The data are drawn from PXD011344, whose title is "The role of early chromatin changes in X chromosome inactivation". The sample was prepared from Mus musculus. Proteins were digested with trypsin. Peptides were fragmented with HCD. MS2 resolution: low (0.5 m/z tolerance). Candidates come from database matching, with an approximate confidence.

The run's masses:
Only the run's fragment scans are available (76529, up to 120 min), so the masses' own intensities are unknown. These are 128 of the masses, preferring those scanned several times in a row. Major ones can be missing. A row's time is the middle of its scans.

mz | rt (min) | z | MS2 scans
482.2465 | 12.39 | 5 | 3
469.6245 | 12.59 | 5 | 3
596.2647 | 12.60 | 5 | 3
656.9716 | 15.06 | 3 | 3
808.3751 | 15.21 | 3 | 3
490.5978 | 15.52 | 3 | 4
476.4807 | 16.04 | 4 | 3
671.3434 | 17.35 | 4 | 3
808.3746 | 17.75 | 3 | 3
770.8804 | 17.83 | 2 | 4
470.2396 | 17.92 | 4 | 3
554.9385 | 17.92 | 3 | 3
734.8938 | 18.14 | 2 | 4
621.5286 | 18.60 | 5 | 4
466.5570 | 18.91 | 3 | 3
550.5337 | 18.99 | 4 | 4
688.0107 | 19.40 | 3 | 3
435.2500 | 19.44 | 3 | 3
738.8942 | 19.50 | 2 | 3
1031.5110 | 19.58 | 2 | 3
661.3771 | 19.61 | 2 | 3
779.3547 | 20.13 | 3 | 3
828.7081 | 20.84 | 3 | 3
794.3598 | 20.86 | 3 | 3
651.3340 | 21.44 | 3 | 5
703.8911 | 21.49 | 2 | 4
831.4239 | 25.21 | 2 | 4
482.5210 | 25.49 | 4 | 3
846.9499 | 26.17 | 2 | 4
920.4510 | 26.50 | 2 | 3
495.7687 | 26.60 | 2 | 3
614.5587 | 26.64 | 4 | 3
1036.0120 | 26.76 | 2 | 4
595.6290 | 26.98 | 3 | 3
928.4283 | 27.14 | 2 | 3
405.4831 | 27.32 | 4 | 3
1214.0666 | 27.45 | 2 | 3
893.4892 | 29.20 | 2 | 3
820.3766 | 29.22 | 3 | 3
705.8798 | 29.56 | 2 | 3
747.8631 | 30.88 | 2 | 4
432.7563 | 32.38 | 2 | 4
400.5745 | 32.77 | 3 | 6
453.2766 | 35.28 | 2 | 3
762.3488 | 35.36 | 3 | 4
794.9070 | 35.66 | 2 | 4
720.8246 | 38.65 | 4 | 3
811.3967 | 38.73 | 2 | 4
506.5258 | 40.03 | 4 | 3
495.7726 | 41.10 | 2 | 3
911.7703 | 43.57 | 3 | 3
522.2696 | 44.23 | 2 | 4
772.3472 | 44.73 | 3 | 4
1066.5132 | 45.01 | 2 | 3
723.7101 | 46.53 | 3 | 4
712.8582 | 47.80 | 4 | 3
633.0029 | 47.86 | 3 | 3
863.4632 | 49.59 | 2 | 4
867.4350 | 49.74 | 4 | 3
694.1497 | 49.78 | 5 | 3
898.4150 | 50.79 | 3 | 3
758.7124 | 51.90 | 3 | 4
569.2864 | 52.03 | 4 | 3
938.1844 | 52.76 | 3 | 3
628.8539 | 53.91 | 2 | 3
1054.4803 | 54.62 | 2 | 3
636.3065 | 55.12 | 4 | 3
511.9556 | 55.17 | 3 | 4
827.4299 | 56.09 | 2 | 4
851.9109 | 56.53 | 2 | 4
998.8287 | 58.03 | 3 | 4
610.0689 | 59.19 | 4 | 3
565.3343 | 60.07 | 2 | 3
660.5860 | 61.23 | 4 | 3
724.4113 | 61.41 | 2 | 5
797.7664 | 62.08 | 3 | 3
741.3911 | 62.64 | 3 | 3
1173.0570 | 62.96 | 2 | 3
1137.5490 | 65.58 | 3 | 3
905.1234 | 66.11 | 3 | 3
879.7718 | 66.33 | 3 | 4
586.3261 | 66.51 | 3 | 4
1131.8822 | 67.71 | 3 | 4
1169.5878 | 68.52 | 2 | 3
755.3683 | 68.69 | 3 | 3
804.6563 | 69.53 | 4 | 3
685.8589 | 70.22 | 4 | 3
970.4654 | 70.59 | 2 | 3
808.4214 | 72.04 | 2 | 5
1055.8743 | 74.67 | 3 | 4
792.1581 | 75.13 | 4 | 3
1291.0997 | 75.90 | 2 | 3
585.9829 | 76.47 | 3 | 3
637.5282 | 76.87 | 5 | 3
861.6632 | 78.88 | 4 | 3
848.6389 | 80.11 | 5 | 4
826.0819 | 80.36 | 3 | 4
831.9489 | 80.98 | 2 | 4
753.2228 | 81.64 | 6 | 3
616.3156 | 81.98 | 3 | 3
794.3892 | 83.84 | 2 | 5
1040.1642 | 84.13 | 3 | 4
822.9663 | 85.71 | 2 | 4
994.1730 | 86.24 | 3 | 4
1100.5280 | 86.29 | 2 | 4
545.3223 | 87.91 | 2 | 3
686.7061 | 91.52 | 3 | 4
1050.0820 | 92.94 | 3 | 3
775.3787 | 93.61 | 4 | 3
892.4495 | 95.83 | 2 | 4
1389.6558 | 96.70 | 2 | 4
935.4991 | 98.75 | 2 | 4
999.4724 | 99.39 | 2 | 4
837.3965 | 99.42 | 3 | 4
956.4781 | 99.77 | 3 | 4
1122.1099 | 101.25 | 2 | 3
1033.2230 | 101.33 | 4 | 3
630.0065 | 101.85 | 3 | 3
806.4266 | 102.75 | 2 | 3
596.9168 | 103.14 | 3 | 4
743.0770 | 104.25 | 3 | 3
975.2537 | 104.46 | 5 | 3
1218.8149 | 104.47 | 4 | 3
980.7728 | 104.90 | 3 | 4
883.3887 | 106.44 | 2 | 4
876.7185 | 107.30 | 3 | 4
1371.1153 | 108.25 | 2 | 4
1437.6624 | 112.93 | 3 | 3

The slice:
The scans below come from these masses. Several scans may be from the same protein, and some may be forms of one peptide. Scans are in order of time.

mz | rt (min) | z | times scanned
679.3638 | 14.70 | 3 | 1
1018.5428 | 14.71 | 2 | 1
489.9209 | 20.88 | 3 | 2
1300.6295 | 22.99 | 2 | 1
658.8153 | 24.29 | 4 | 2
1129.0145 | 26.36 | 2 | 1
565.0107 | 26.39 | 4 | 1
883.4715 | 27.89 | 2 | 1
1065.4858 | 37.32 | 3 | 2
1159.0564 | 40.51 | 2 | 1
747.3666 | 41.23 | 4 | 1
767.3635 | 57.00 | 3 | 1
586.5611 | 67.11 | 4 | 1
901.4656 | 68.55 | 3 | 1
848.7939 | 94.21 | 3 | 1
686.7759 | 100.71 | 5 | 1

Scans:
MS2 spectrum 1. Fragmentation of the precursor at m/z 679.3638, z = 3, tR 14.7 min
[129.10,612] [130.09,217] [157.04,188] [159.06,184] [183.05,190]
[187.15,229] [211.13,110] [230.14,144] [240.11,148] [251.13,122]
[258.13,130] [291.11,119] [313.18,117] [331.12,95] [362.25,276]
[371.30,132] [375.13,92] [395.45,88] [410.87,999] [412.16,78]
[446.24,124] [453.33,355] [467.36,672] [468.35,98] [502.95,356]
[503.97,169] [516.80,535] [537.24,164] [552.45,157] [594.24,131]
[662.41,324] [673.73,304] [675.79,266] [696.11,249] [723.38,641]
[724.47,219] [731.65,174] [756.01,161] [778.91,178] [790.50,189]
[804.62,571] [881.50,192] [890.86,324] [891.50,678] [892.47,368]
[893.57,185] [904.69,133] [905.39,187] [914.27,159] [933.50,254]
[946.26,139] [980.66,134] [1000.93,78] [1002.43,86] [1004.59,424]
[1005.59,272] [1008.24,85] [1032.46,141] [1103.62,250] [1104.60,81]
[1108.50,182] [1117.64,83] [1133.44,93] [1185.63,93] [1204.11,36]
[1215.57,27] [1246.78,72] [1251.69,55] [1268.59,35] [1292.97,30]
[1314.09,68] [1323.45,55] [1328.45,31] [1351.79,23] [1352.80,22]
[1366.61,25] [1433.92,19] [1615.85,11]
Fragment matches: y3 = 291.11; y6 = 662.41; y7 = 790.50; y8 = 891.50; y8++ = 446.24; y9 = 1004.59; y9++ = 502.95; y10 = 1103.62; y10++ = 552.45; b5 = 537.24; b6 = 594.24; b7 = 723.38; b7++ = 362.25; b8++ = 410.87; b9 = 933.50; b9++ = 467.36; b10 = 1032.46; b10++ = 516.80; b12 = 1246.78; y1-H2O = 129.10; p-H2O+++ = 673.73; b7 13C = 724.47; y8 13C = 892.47; y9 13C = 1005.59; y10 13C = 1104.60
Peptide candidates:
  GGREHGEPLVITKIEEGSK (confident)
Source protein: Protein Shroom2 (Shroom2, A2ALU4)

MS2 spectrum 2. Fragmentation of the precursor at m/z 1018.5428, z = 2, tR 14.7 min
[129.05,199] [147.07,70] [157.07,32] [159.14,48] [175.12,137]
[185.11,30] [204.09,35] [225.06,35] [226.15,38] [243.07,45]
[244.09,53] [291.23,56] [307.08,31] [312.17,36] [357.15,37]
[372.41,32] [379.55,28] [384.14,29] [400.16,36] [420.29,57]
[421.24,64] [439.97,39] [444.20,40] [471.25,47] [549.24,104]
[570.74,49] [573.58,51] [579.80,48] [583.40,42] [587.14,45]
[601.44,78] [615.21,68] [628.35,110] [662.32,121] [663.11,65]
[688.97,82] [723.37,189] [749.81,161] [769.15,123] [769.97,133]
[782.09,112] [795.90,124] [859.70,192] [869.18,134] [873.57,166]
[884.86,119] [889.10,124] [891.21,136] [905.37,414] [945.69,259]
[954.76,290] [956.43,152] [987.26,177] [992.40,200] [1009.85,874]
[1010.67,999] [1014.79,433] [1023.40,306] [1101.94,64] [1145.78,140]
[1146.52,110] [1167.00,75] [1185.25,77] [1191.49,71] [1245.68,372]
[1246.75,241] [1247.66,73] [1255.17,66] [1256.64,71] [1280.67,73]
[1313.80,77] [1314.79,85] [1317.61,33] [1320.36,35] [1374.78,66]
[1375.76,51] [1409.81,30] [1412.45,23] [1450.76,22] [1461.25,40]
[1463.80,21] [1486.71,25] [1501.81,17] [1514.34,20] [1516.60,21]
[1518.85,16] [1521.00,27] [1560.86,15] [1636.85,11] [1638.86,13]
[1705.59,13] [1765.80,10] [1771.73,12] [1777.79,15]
The same neutral mass as scan 1, in a different charge state and at about the same time. The peaks in common include that scan's b7, y3 and y6.
Fragment matches: y1 = 147.07; y3 = 291.23; y4 = 420.29; y5 = 549.24; y6 = 662.32; y12 = 1313.80; b4 = 400.16; b7 = 723.37; b11 = 1145.78; b13 = 1374.78; b18++ = 945.69; y1-H2O = 129.05; a4 = 372.41; y8-H2O or b16++ = 873.57; p-H2O++ = 1009.85; b13 13C = 1375.76
Peptide candidates:
  GGREHGEPLVITKIEEGSK (confident)
Source protein: Protein Shroom2 (Shroom2, A2ALU4)

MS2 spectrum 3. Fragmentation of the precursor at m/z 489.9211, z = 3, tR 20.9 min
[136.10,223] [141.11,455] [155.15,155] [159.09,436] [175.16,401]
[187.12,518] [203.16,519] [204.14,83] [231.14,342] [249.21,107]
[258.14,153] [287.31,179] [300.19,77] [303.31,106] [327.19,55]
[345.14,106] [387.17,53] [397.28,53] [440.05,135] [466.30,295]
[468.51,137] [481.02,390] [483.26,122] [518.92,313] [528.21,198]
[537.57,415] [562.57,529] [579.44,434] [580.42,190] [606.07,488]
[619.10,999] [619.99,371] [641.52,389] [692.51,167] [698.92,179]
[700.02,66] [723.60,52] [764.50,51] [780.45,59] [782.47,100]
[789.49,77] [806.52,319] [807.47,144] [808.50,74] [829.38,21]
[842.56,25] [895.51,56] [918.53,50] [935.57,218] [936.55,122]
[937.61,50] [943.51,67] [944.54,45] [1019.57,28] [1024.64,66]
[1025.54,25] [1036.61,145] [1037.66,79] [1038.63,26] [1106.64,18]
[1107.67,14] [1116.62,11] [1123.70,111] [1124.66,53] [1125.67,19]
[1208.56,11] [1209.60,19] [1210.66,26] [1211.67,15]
Fragment matches: y2 = 175.16; y3 = 303.31; y4 = 466.30; y5 = 579.44; y6 = 692.51; y7 = 806.52; y8 = 935.57; y8++ = 468.51; y9 = 1036.61; y9++ = 518.92; y10 = 1123.70; y10++ = 562.57; y11 = 1210.66; y11++ = 606.07; y12++ = 641.52; y13++ = 698.92; b2 = 187.12; b3 = 258.14; b4 = 345.14; y7-NH3 = 789.49; y8-NH3 = 918.53; y9-NH3 = 1019.57; b4-H2O = 327.19; a2 = 159.09; immonium Y = 136.10; y5 13C = 580.42; y7 13C = 807.47; y8 13C = 936.55; y9 13C = 1037.66; y10 13C = 1124.66; y11 13C = 1211.67
Peptide candidates:
  ADASSTENILYKVG (fairly confident)
Source protein: Protein Shroom2 (Shroom2, A2ALU4)

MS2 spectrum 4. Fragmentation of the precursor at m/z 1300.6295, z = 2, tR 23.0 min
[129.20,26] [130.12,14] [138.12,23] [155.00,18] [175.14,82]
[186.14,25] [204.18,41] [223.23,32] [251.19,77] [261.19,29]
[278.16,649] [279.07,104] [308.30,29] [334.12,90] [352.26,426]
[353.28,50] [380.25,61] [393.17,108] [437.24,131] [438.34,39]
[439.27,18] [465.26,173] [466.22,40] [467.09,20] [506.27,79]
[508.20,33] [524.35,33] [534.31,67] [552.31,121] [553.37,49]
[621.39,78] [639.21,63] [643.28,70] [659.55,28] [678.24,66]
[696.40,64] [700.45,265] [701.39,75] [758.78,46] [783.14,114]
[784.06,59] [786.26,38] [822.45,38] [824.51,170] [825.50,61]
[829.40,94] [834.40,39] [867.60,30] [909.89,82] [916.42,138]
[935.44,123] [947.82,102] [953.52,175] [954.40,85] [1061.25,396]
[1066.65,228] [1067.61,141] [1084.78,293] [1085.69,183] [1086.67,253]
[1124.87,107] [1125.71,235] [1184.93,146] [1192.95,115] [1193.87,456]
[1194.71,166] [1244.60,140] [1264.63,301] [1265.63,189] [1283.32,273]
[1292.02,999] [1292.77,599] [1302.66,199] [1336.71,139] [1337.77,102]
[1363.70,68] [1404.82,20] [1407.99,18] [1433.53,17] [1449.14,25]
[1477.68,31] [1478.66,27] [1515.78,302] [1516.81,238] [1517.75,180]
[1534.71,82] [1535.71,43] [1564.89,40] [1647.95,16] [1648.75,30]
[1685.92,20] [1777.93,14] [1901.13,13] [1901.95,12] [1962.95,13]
Fragment matches: y1 = 175.14; y2 = 278.16; y3 = 393.17; y4 = 506.27; y5 = 643.28; y6 = 700.45; y7 = 829.40; y8 = 916.42; y11 = 1264.63; y12 = 1363.70; y13 = 1477.68; y14 = 1534.71; y22++ = 1193.87; b3 = 352.26; b4 = 465.26; b5 = 552.31; b7 = 696.40; b8 = 824.51; b9 = 953.52; b10 = 1066.65; b13 = 1336.71; b18 = 1901.13; y2-NH3 = 261.19; b3-H2O = 334.12; b5-H2O = 534.31; b6-H2O = 621.39; b9-H2O = 935.44; a4 = 437.24; a5 = 524.35; p-H2O++ = 1292.02; b3 13C = 353.28; b4 13C = 466.22; b5 13C = 553.37; y6 13C = 701.39; b8 13C = 825.50; b9 13C = 954.40; b10 13C = 1067.61; y11 13C = 1265.63; b13 13C = 1337.77; y13 13C = 1478.66; y14 13C = 1535.71; b18 13C = 1901.95
Peptide candidates:
  LTHLSSGKEIGNVGYQSEGHLDCR (confident)
Source protein: Protein Shroom2 (Shroom2, A2ALU4)

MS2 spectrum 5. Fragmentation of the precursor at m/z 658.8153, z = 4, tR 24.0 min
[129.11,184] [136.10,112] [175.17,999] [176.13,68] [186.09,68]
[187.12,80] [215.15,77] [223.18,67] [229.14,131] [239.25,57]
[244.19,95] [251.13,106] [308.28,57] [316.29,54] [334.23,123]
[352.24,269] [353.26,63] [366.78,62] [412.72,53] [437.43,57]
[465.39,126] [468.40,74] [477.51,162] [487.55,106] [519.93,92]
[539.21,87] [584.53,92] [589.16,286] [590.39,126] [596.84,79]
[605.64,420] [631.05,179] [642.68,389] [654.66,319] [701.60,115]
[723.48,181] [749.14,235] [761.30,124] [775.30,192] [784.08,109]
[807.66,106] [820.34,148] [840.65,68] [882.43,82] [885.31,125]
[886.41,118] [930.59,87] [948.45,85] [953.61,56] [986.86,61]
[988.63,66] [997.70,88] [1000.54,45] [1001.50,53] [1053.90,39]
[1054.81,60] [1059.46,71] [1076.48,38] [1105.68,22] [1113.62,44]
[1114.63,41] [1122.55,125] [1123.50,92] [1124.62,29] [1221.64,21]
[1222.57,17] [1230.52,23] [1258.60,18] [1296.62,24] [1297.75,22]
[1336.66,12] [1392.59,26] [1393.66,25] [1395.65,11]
Against scan 4, the neutral mass is about 31.99 Da heavier. The peaks in common include that scan's b3, b4, b9, b13 and y1. Shifted by that mass: that scan's y8 to 948.45, y11 to 1296.62, y12 to 1395.65.
Fragment matches: y1 = 175.17; y6++ = 366.78; y8 = 948.45; y9 = 1076.48; y11 = 1296.62; y12 = 1395.65; y14++ = 784.08; y18++ = 997.70; y20+++ = 723.48; y21+++ = 761.30; b2 = 215.15; b3 = 352.24; b4 = 465.39; b8++ = 412.72; b9 = 953.61; b9++ = 477.51; b13 = 1336.66; b15+++ = 519.93; b23+++ = 820.34; y9-NH3 = 1059.46; y18-H2O++ = 988.63; b3-H2O = 334.23; b11-H2O = 1105.68; a2 = 187.12; p-H2O++++ = 654.66; immonium Y = 136.10; b3 13C = 353.26; y11 13C = 1297.75
Peptide candidates:
  LTHLSSGKEIGNVGYQSEGHLDC[+31.9898]R (leaning)
Source protein: Protein Shroom2 (Shroom2, A2ALU4), if the peptide is right

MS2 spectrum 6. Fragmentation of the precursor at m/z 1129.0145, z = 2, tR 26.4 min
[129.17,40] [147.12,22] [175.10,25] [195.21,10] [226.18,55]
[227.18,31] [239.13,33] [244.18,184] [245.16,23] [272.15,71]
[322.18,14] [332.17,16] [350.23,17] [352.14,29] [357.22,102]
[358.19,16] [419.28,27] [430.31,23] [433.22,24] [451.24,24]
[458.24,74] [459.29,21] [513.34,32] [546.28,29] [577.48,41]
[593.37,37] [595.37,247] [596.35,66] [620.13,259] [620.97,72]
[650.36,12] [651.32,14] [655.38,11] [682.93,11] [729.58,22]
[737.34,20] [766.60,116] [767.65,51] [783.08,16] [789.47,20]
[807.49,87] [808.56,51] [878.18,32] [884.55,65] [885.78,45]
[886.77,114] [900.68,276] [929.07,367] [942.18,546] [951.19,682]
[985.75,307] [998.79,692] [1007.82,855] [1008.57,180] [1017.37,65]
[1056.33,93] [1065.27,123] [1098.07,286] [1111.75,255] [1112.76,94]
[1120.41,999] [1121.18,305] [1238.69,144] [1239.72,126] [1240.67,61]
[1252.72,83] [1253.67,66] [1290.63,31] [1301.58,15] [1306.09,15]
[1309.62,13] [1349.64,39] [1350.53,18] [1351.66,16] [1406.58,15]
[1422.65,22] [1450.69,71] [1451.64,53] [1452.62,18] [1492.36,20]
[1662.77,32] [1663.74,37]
Fragment matches: y1 = 147.12; y3 = 357.22; y4 = 458.24; y5 = 595.37; y7 = 807.49; b2 = 272.15; b4 = 430.31; b6 = 650.36; b7 = 737.34; b8 = 884.55; b13 = 1349.64; b14 = 1450.69; b16 = 1662.77; b17++ = 900.68; b18++ = 951.19; b19++ = 1007.82; b20++ = 1056.33; y2-H2O = 226.18; y5-H2O = 577.48; y7-H2O = 789.47; a14 = 1422.65; y2 or a2 = 244.18; p-H2O++ = 1120.41; y3 13C = 358.19; y4 13C = 459.29; y5 13C = 596.35; y7 13C = 808.56; b13 13C = 1350.53; b14 13C = 1451.64; b16 13C = 1663.74
Peptide candidates:
  RDSAYGSFSTCSSTPDHTLPK (confident)
Source protein: Protein Shroom2 (Shroom2, A2ALU4)

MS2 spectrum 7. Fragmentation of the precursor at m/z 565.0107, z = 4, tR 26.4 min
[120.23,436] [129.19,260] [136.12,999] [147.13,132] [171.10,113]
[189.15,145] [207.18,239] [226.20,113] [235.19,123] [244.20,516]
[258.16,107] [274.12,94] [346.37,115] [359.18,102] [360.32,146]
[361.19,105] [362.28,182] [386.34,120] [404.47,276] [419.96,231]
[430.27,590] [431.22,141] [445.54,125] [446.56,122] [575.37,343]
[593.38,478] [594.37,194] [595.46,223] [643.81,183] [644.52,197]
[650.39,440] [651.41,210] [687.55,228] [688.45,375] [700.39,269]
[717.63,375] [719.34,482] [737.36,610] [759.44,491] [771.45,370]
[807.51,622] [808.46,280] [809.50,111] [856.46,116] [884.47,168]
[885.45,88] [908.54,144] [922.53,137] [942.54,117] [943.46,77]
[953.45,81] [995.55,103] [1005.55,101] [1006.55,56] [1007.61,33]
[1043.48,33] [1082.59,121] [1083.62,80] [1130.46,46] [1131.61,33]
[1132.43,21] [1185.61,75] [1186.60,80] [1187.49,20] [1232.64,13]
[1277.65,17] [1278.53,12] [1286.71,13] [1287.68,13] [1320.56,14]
The same neutral mass as scan 6, in a different charge state and at about the same time. Recurring here: that scan's b4, b6, b7, b8, y1, y5 and y7.
Fragment matches: y1 = 147.13; y2 = 244.20; y5 = 595.46; y7 = 807.51; y7++ = 404.47; y8 = 908.54; y9 = 995.55; y10 = 1082.59; y11 = 1185.61; y12 = 1286.71; y12++ = 643.81; y13++ = 687.55; b3 = 359.18; b4 = 430.27; b6 = 650.39; b7 = 737.36; b8 = 884.47; y2-H2O = 226.20; b5-H2O = 575.37; b7-H2O = 719.34; b9-H2O = 953.45; a8 = 856.46; a1 or y1-H2O = 129.19; y11++ or b5 = 593.38; immonium F = 120.23; immonium Y = 136.12; b4 13C = 431.22; b6 13C = 651.41; y7 13C = 808.46; b8 13C = 885.45; y10 13C = 1083.62; y12 13C = 1287.68
Peptide candidates:
  RDSAYGSFSTCSSTPDHTLPK (confident)
Source protein: Protein Shroom2 (Shroom2, A2ALU4)

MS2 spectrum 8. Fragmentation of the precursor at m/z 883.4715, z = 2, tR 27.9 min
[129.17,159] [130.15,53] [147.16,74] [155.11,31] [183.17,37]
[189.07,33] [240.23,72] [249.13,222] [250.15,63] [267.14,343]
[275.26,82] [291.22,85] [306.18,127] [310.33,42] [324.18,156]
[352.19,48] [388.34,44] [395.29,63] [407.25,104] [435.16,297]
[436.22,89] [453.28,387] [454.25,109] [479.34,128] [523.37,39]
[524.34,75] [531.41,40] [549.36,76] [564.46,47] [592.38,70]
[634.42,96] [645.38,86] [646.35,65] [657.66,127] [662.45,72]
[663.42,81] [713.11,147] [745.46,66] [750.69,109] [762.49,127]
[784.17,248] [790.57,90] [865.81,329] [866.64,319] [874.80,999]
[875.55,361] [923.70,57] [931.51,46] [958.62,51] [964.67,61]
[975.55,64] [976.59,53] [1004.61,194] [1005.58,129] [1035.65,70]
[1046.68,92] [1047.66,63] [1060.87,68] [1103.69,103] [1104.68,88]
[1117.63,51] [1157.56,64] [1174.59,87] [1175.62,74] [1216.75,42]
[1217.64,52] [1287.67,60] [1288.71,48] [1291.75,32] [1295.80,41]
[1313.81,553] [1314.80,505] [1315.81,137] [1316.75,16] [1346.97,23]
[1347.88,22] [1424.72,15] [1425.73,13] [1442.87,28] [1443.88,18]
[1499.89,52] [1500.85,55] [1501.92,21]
Against scan 1, the neutral mass is about 270.14 Da lighter. Recurring here: scan 1's y3, y6, y7, y9 and y10. Moved by the same mass: scan 1's b5 to 267.14 (b2 here), b6 to 324.18 (b3 here), b7 to 453.28 (b4 here), b9 to 663.42 (b6 here), b10 to 762.49 (b7 here).
Fragment matches: y1 = 147.16; y3 = 291.22; y5 = 549.36; y6 = 662.45; y7 = 790.57; y9 = 1004.61; y10 = 1103.69; y11 = 1216.75; y12 = 1313.81; y12++ = 657.66; y13 = 1442.87; y14 = 1499.89; y14++ = 750.69; b2 = 267.14; b3 = 324.18; b4 = 453.28; b6 = 663.42; b7 = 762.49; b8 = 875.55; b9 = 976.59; b10 = 1104.68; b11 = 1217.64; y1-H2O = 129.17; y12-H2O = 1295.80; y13-H2O++ = 713.11; b2-H2O = 249.13; b3-H2O = 306.18; b4-H2O = 435.16; b9-H2O = 958.62; b6-H2O or y6-NH3 = 645.38; p-H2O++ = 874.80; b4-H2O 13C = 436.22; b4 13C = 454.25; y9 13C = 1005.58; y12 13C = 1314.80; y13 13C = 1443.88; y14 13C = 1500.85
Peptide candidates:
  EHGEPLVITKIEEGSK (confident)
Source protein: Protein Shroom2 (Shroom2, A2ALU4)

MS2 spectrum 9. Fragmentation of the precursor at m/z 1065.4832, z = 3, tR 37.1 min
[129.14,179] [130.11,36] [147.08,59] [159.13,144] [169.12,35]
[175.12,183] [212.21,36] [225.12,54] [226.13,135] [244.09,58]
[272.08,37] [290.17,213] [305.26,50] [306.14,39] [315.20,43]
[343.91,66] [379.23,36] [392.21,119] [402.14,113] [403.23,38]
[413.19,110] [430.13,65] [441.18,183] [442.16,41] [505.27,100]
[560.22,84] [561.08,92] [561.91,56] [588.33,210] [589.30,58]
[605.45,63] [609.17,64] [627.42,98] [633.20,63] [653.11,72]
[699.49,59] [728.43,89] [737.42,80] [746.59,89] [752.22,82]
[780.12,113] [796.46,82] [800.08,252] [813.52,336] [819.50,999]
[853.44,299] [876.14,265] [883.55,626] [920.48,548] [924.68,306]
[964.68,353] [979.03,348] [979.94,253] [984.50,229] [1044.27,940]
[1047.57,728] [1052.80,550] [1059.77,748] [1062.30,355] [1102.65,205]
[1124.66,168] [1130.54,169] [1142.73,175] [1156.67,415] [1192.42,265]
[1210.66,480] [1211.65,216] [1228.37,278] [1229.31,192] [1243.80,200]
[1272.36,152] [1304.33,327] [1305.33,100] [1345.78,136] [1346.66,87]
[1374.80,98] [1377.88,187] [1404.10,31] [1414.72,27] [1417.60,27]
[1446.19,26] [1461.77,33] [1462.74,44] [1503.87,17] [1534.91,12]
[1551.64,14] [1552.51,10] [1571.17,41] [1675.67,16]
Fragment matches: y1 = 147.08; y3 = 305.26; y4 = 392.21; y5 = 505.27; y7 = 699.49; y9 = 883.55; y13 = 1374.80; y14 = 1461.77; y15++ = 800.08; y25++ = 1304.33; y26++ = 1377.88; y27+++ = 964.68; b4 = 441.18; b5 = 588.33; b21++ = 1156.67; b25++ = 1345.78; y1-H2O = 129.14; y11-NH3 = 1142.73; a4 = 413.19; a5 = 560.22; p-H2O+++ = 1059.77; b4 13C = 442.16; b5 13C = 589.30
Peptide candidates:
  TSDHFSSM[+15.9949]GSIDSLDHSSQLYPSGHLSSAK (fairly confident)
Source protein: Protein Shroom2 (Shroom2, A2ALU4)

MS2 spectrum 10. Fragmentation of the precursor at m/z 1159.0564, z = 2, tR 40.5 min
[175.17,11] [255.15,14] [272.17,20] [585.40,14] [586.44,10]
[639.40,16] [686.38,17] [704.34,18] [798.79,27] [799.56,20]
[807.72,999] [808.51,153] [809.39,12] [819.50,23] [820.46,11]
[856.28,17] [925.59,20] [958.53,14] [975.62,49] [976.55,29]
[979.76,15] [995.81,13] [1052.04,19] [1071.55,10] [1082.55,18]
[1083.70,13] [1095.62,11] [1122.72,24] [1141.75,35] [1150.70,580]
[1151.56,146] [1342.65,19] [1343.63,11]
Fragment matches: y1 = 175.17; y2 = 272.17; y7 = 819.50; y8 = 975.62; y14++ = 807.72; b13 = 1342.65; b11-NH3 = 1082.55; y7 13C = 820.46; y8 13C = 976.55; b11-NH3 13C = 1083.70; b13 13C = 1343.63
Peptide candidates:
  QSQSTGDPQGLQDRPSCFIPR (fairly confident)
Source protein: Protein Shroom2 (Shroom2, A2ALU4)

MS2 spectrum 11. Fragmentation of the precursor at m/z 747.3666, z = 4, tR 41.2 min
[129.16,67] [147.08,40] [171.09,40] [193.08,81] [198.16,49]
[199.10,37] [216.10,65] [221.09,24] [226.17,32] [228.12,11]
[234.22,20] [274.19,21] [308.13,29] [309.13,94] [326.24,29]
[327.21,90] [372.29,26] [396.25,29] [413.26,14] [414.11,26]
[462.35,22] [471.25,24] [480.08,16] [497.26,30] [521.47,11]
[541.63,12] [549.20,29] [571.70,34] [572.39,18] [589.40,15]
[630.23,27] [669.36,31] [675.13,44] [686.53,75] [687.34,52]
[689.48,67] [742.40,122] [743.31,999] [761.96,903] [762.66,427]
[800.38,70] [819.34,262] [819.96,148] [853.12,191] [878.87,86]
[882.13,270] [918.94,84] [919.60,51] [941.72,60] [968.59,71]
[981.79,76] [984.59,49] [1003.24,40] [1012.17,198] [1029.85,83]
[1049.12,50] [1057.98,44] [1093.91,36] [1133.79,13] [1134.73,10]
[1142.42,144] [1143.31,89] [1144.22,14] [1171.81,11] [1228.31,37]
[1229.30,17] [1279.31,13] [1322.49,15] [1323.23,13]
Fragment matches: y1 = 147.08; y2 = 234.22; y9++ = 471.25; y15+++ = 549.20; y17+++ = 630.23; y19++ = 1029.85; y21++ = 1142.42; y21+++ = 761.96; y23++ = 1228.31; y23+++ = 819.34; y24+++ = 853.12; y25+++ = 882.13; y1-H2O = 129.16; b2-H2O = 198.16; b3-H2O = 326.24; b3-NH3 = 327.21; p-H2O++++ = 743.31
Peptide candidates:
  QSQSTGDPQGLQDRPSCFIPRVPGNSSK (confident)
Source protein: Protein Shroom2 (Shroom2, A2ALU4)

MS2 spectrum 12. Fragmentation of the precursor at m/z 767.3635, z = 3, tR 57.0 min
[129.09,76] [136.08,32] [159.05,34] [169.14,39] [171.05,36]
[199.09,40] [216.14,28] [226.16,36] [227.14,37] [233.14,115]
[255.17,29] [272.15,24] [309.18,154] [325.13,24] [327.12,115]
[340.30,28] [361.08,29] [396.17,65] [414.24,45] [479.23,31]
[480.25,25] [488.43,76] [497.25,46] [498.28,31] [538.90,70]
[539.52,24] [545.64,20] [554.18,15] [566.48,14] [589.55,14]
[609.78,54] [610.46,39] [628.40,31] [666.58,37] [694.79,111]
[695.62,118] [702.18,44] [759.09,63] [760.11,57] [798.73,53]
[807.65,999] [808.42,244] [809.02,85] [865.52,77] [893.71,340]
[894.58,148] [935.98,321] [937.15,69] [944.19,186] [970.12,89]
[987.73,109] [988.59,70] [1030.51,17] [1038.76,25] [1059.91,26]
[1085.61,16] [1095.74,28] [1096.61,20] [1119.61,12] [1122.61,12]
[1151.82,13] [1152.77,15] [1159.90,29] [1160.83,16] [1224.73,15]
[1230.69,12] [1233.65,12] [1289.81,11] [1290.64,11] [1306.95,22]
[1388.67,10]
Fragment matches: y2 = 272.15; y8++ = 488.43; y10++ = 609.78; y11++ = 666.58; y12 = 1388.67; y12++ = 694.79; y13++ = 759.09; y14++ = 807.65; y16++ = 893.71; y17++ = 944.19; y18++ = 987.73; b2 = 199.09; b3 = 327.12; b4 = 414.24; y2-NH3 = 255.17; b3-H2O = 309.18; b4-H2O = 396.17; b5-H2O = 497.25; a2 = 171.05
Peptide candidates:
  [-17.0265]-QSQSTGDPQGLQDRPSCFIPR (confident)
Source protein: Protein Shroom2 (Shroom2, A2ALU4)

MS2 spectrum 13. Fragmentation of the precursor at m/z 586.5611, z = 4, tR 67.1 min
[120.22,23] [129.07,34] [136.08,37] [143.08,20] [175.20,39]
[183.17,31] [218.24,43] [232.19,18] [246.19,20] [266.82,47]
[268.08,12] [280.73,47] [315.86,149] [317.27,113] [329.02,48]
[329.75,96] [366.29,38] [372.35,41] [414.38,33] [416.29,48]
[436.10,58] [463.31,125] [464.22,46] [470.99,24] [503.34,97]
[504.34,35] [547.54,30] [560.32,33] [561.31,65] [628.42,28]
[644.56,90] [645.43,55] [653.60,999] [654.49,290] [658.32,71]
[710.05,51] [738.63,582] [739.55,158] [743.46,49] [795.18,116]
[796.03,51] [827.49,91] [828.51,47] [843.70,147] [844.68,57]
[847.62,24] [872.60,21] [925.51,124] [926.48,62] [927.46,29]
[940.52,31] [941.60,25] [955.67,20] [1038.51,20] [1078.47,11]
Fragment matches: y1 = 175.20; y2 = 246.19; y3 = 317.27; y4 = 416.29; y5 = 503.34; y12++ = 653.60; y13++ = 710.05; y14++ = 738.63; y16++ = 843.70; b5 = 561.31; b6 = 658.32; b9 = 925.51; b10 = 1038.51; b16++ = 847.62; y12-H2O++ = 644.56; b2-NH3 = 183.17; b4-H3PO4 = 366.29; b5-H3PO4++ = 232.19; b6-H3PO4 = 560.32; b6-H3PO4++ = 280.73; b9-H3PO4 = 827.49; b9-H3PO4++ = 414.38; b10-H3PO4++ = 470.99; b5-H3PO4 or b9++ = 463.31; y15++ or b15-H2O++ = 795.18; immonium F = 120.22; y5 13C = 504.34; b9-H3PO4 13C = 828.51; b9 13C = 926.48
Peptide candidates:
  KAPS[+79.9663]PPPLGLPLRSDSFSVAAR (leaning)
Source protein: Protein Shroom2 (Shroom2, A2ALU4), if the peptide is right

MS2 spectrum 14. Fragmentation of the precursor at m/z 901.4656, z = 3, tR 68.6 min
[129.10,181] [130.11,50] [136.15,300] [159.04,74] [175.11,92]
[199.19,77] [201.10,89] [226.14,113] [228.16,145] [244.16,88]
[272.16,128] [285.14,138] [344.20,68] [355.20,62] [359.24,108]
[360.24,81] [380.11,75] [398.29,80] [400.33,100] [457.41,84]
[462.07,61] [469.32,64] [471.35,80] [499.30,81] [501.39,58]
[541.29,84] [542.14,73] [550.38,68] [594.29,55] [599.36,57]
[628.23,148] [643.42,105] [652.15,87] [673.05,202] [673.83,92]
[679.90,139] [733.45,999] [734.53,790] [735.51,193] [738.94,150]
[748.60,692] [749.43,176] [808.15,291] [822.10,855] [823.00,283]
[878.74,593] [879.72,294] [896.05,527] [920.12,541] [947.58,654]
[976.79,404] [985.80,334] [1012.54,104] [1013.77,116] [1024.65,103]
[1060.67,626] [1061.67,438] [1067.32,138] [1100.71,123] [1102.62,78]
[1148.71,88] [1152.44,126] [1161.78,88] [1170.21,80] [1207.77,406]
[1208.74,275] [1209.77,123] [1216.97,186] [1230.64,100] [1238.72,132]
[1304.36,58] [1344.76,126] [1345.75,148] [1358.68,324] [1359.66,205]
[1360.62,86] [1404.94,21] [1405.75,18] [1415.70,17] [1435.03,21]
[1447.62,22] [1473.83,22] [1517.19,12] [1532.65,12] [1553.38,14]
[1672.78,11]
Fragment matches: y1 = 175.11; y2 = 272.16; y3 = 400.33; y4 = 499.30; y6 = 733.45; y8 = 947.58; y9 = 1060.67; y10 = 1207.77; y11 = 1344.76; y11++ = 673.05; b2 = 228.16; b3 = 285.14; b9++ = 471.35; b10 = 1012.54; b11++ = 550.38; b12 = 1230.64; b13 = 1358.68; b13++ = 679.90; b14++ = 748.60; b15++ = 822.10; b16++ = 878.74; b18++ = 985.80; b20++ = 1102.62; b17-H2O++ = 920.12; b18-H2O++ = 976.79; b21++ or y20-H2O++ = 1152.44; y9 13C = 1061.67; y10 13C = 1208.74; b13 13C = 1359.66
Peptide candidates:
  ARGPPFSDLASMQHFITLPHVQPR (fairly confident)
Source protein: Protein Shroom2 (Shroom2, A2ALU4)

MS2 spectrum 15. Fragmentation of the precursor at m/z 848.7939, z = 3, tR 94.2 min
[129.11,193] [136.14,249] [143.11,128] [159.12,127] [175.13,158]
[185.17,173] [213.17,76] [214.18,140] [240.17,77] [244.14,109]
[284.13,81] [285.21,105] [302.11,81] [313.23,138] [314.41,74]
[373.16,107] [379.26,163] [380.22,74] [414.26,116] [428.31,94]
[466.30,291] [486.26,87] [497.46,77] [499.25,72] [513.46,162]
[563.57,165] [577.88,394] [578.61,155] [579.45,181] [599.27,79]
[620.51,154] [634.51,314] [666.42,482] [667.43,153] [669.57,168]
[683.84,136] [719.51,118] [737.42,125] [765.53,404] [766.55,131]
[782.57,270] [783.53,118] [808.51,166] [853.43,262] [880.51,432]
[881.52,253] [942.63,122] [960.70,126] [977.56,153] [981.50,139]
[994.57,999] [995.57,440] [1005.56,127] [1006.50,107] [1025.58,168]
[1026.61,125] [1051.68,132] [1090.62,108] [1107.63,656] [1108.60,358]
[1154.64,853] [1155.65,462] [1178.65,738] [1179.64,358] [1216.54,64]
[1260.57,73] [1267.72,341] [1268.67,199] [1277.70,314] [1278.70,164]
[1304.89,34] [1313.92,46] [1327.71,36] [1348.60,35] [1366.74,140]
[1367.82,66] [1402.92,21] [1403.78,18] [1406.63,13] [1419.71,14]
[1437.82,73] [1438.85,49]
Fragment matches: y1 = 175.13; y3 = 379.26; y4 = 466.30; y5 = 579.45; y6 = 666.42; y7 = 765.53; y8 = 880.51; y9 = 994.57; y10 = 1107.63; y11 = 1178.65; y12 = 1277.70; b2 = 143.11; b3 = 214.18; b4 = 313.23; b5 = 428.31; b7 = 669.57; b8 = 782.57; b9 = 853.43; b11 = 1025.58; b11++ = 513.46; b12 = 1154.64; b12++ = 577.88; b13 = 1267.72; b13++ = 634.51; b14 = 1366.74; b14++ = 683.84; b15 = 1437.82; b15++ = 719.51; y9-NH3 = 977.56; y10-NH3 = 1090.62; a4 = 285.21; y6 13C = 667.43; y7 13C = 766.55; b8 13C = 783.53; y8 13C = 881.52; y9 13C = 995.57; b11 13C = 1026.61; y10 13C = 1108.60; b12 13C = 1155.65; y11 13C = 1179.64; b13 13C = 1268.67; y12 13C = 1278.70; b14 13C = 1367.82; b15 13C = 1438.85
Peptide candidates:
  AAAVDKLLAGDEIVAINDVSLSGFR (confident)
Source protein: Protein Shroom2 (Shroom2, A2ALU4)

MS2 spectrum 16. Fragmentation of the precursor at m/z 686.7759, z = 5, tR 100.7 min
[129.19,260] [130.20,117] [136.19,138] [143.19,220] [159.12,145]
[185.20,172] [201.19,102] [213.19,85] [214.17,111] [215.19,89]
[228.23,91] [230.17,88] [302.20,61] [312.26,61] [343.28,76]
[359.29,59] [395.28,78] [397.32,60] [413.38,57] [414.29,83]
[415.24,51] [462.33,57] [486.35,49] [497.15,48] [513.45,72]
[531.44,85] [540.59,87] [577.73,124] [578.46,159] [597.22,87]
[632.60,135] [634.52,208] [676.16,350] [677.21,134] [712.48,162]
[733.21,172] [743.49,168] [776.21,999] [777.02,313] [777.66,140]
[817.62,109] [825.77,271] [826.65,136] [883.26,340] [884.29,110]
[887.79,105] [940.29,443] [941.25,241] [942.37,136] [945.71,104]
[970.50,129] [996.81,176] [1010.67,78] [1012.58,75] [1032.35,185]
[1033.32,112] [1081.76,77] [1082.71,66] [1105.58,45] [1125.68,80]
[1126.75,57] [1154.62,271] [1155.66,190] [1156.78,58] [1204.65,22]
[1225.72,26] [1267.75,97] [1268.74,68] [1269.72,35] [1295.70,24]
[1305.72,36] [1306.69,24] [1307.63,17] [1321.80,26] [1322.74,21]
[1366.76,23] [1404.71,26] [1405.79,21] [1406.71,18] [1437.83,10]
Fragment matches: y3 = 359.29; y4 = 462.33; y11++ = 632.60; y12++ = 676.16; y18++ = 996.81; y19++ = 1032.35; y20++ = 1081.76; b2 = 143.19; b3 = 214.17; b11++ = 513.45; b12 = 1154.62; b12++ = 577.73; b13 = 1267.75; b13++ = 634.52; b14 = 1366.76; b15 = 1437.83; b16++ = 776.21; y1-H2O = 129.19; y2-H2O = 228.23; y16++ or y25+++ = 883.26; b19++ or y17++ = 940.29; b12 13C = 1155.66; b13 13C = 1268.74
Peptide candidates:
  AAAVDKLLAGDEIVAINDVSLSGFRQEAICLVK picked at isotope +1 (fairly confident)
Source protein: Protein Shroom2 (Shroom2, A2ALU4)

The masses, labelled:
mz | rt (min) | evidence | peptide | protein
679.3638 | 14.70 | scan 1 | GGREHGEPLVITKIEEGSK | Shroom2
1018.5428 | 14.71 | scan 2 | GGREHGEPLVITKIEEGSK | Shroom2
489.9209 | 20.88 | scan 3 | ADASSTENILYKVG | Shroom2
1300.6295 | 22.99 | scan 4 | LTHLSSGKEIGNVGYQSEGHLDCR | Shroom2
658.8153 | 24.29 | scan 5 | LTHLSSGKEIGNVGYQSEGHLDC[+31.9898]R (uncertain) | Shroom2, if the peptide is right
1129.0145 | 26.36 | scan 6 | RDSAYGSFSTCSSTPDHTLPK | Shroom2
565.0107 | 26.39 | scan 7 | RDSAYGSFSTCSSTPDHTLPK | Shroom2
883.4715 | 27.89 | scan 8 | EHGEPLVITKIEEGSK | Shroom2
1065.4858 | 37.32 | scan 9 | TSDHFSSM[+15.9949]GSIDSLDHSSQLYPSGHLSSAK | Shroom2
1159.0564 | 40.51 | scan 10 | QSQSTGDPQGLQDRPSCFIPR | Shroom2
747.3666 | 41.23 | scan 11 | QSQSTGDPQGLQDRPSCFIPRVPGNSSK | Shroom2
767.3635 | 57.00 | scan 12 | [-17.0265]-QSQSTGDPQGLQDRPSCFIPR | Shroom2
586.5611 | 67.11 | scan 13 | KAPS[+79.9663]PPPLGLPLRSDSFSVAAR (uncertain) | Shroom2, if the peptide is right
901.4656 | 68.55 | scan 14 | ARGPPFSDLASMQHFITLPHVQPR | Shroom2
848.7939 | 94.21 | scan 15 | AAAVDKLLAGDEIVAINDVSLSGFR | Shroom2
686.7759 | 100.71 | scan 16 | AAAVDKLLAGDEIVAINDVSLSGFRQEAICLVK picked at isotope +1 | Shroom2

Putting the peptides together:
- Scans 1, 2, 3, 4, 6, 7, 8, 9, 10, 11, 12, 14, 15 and 16: 11 peptides of Protein Shroom2 (Shroom2, A2ALU4). These scans cover residues 43-94, 168-197, 211-245, 257-284, 341-364 and 378-401 of its 1481 residues. Scans 5 and 13 may belong here too.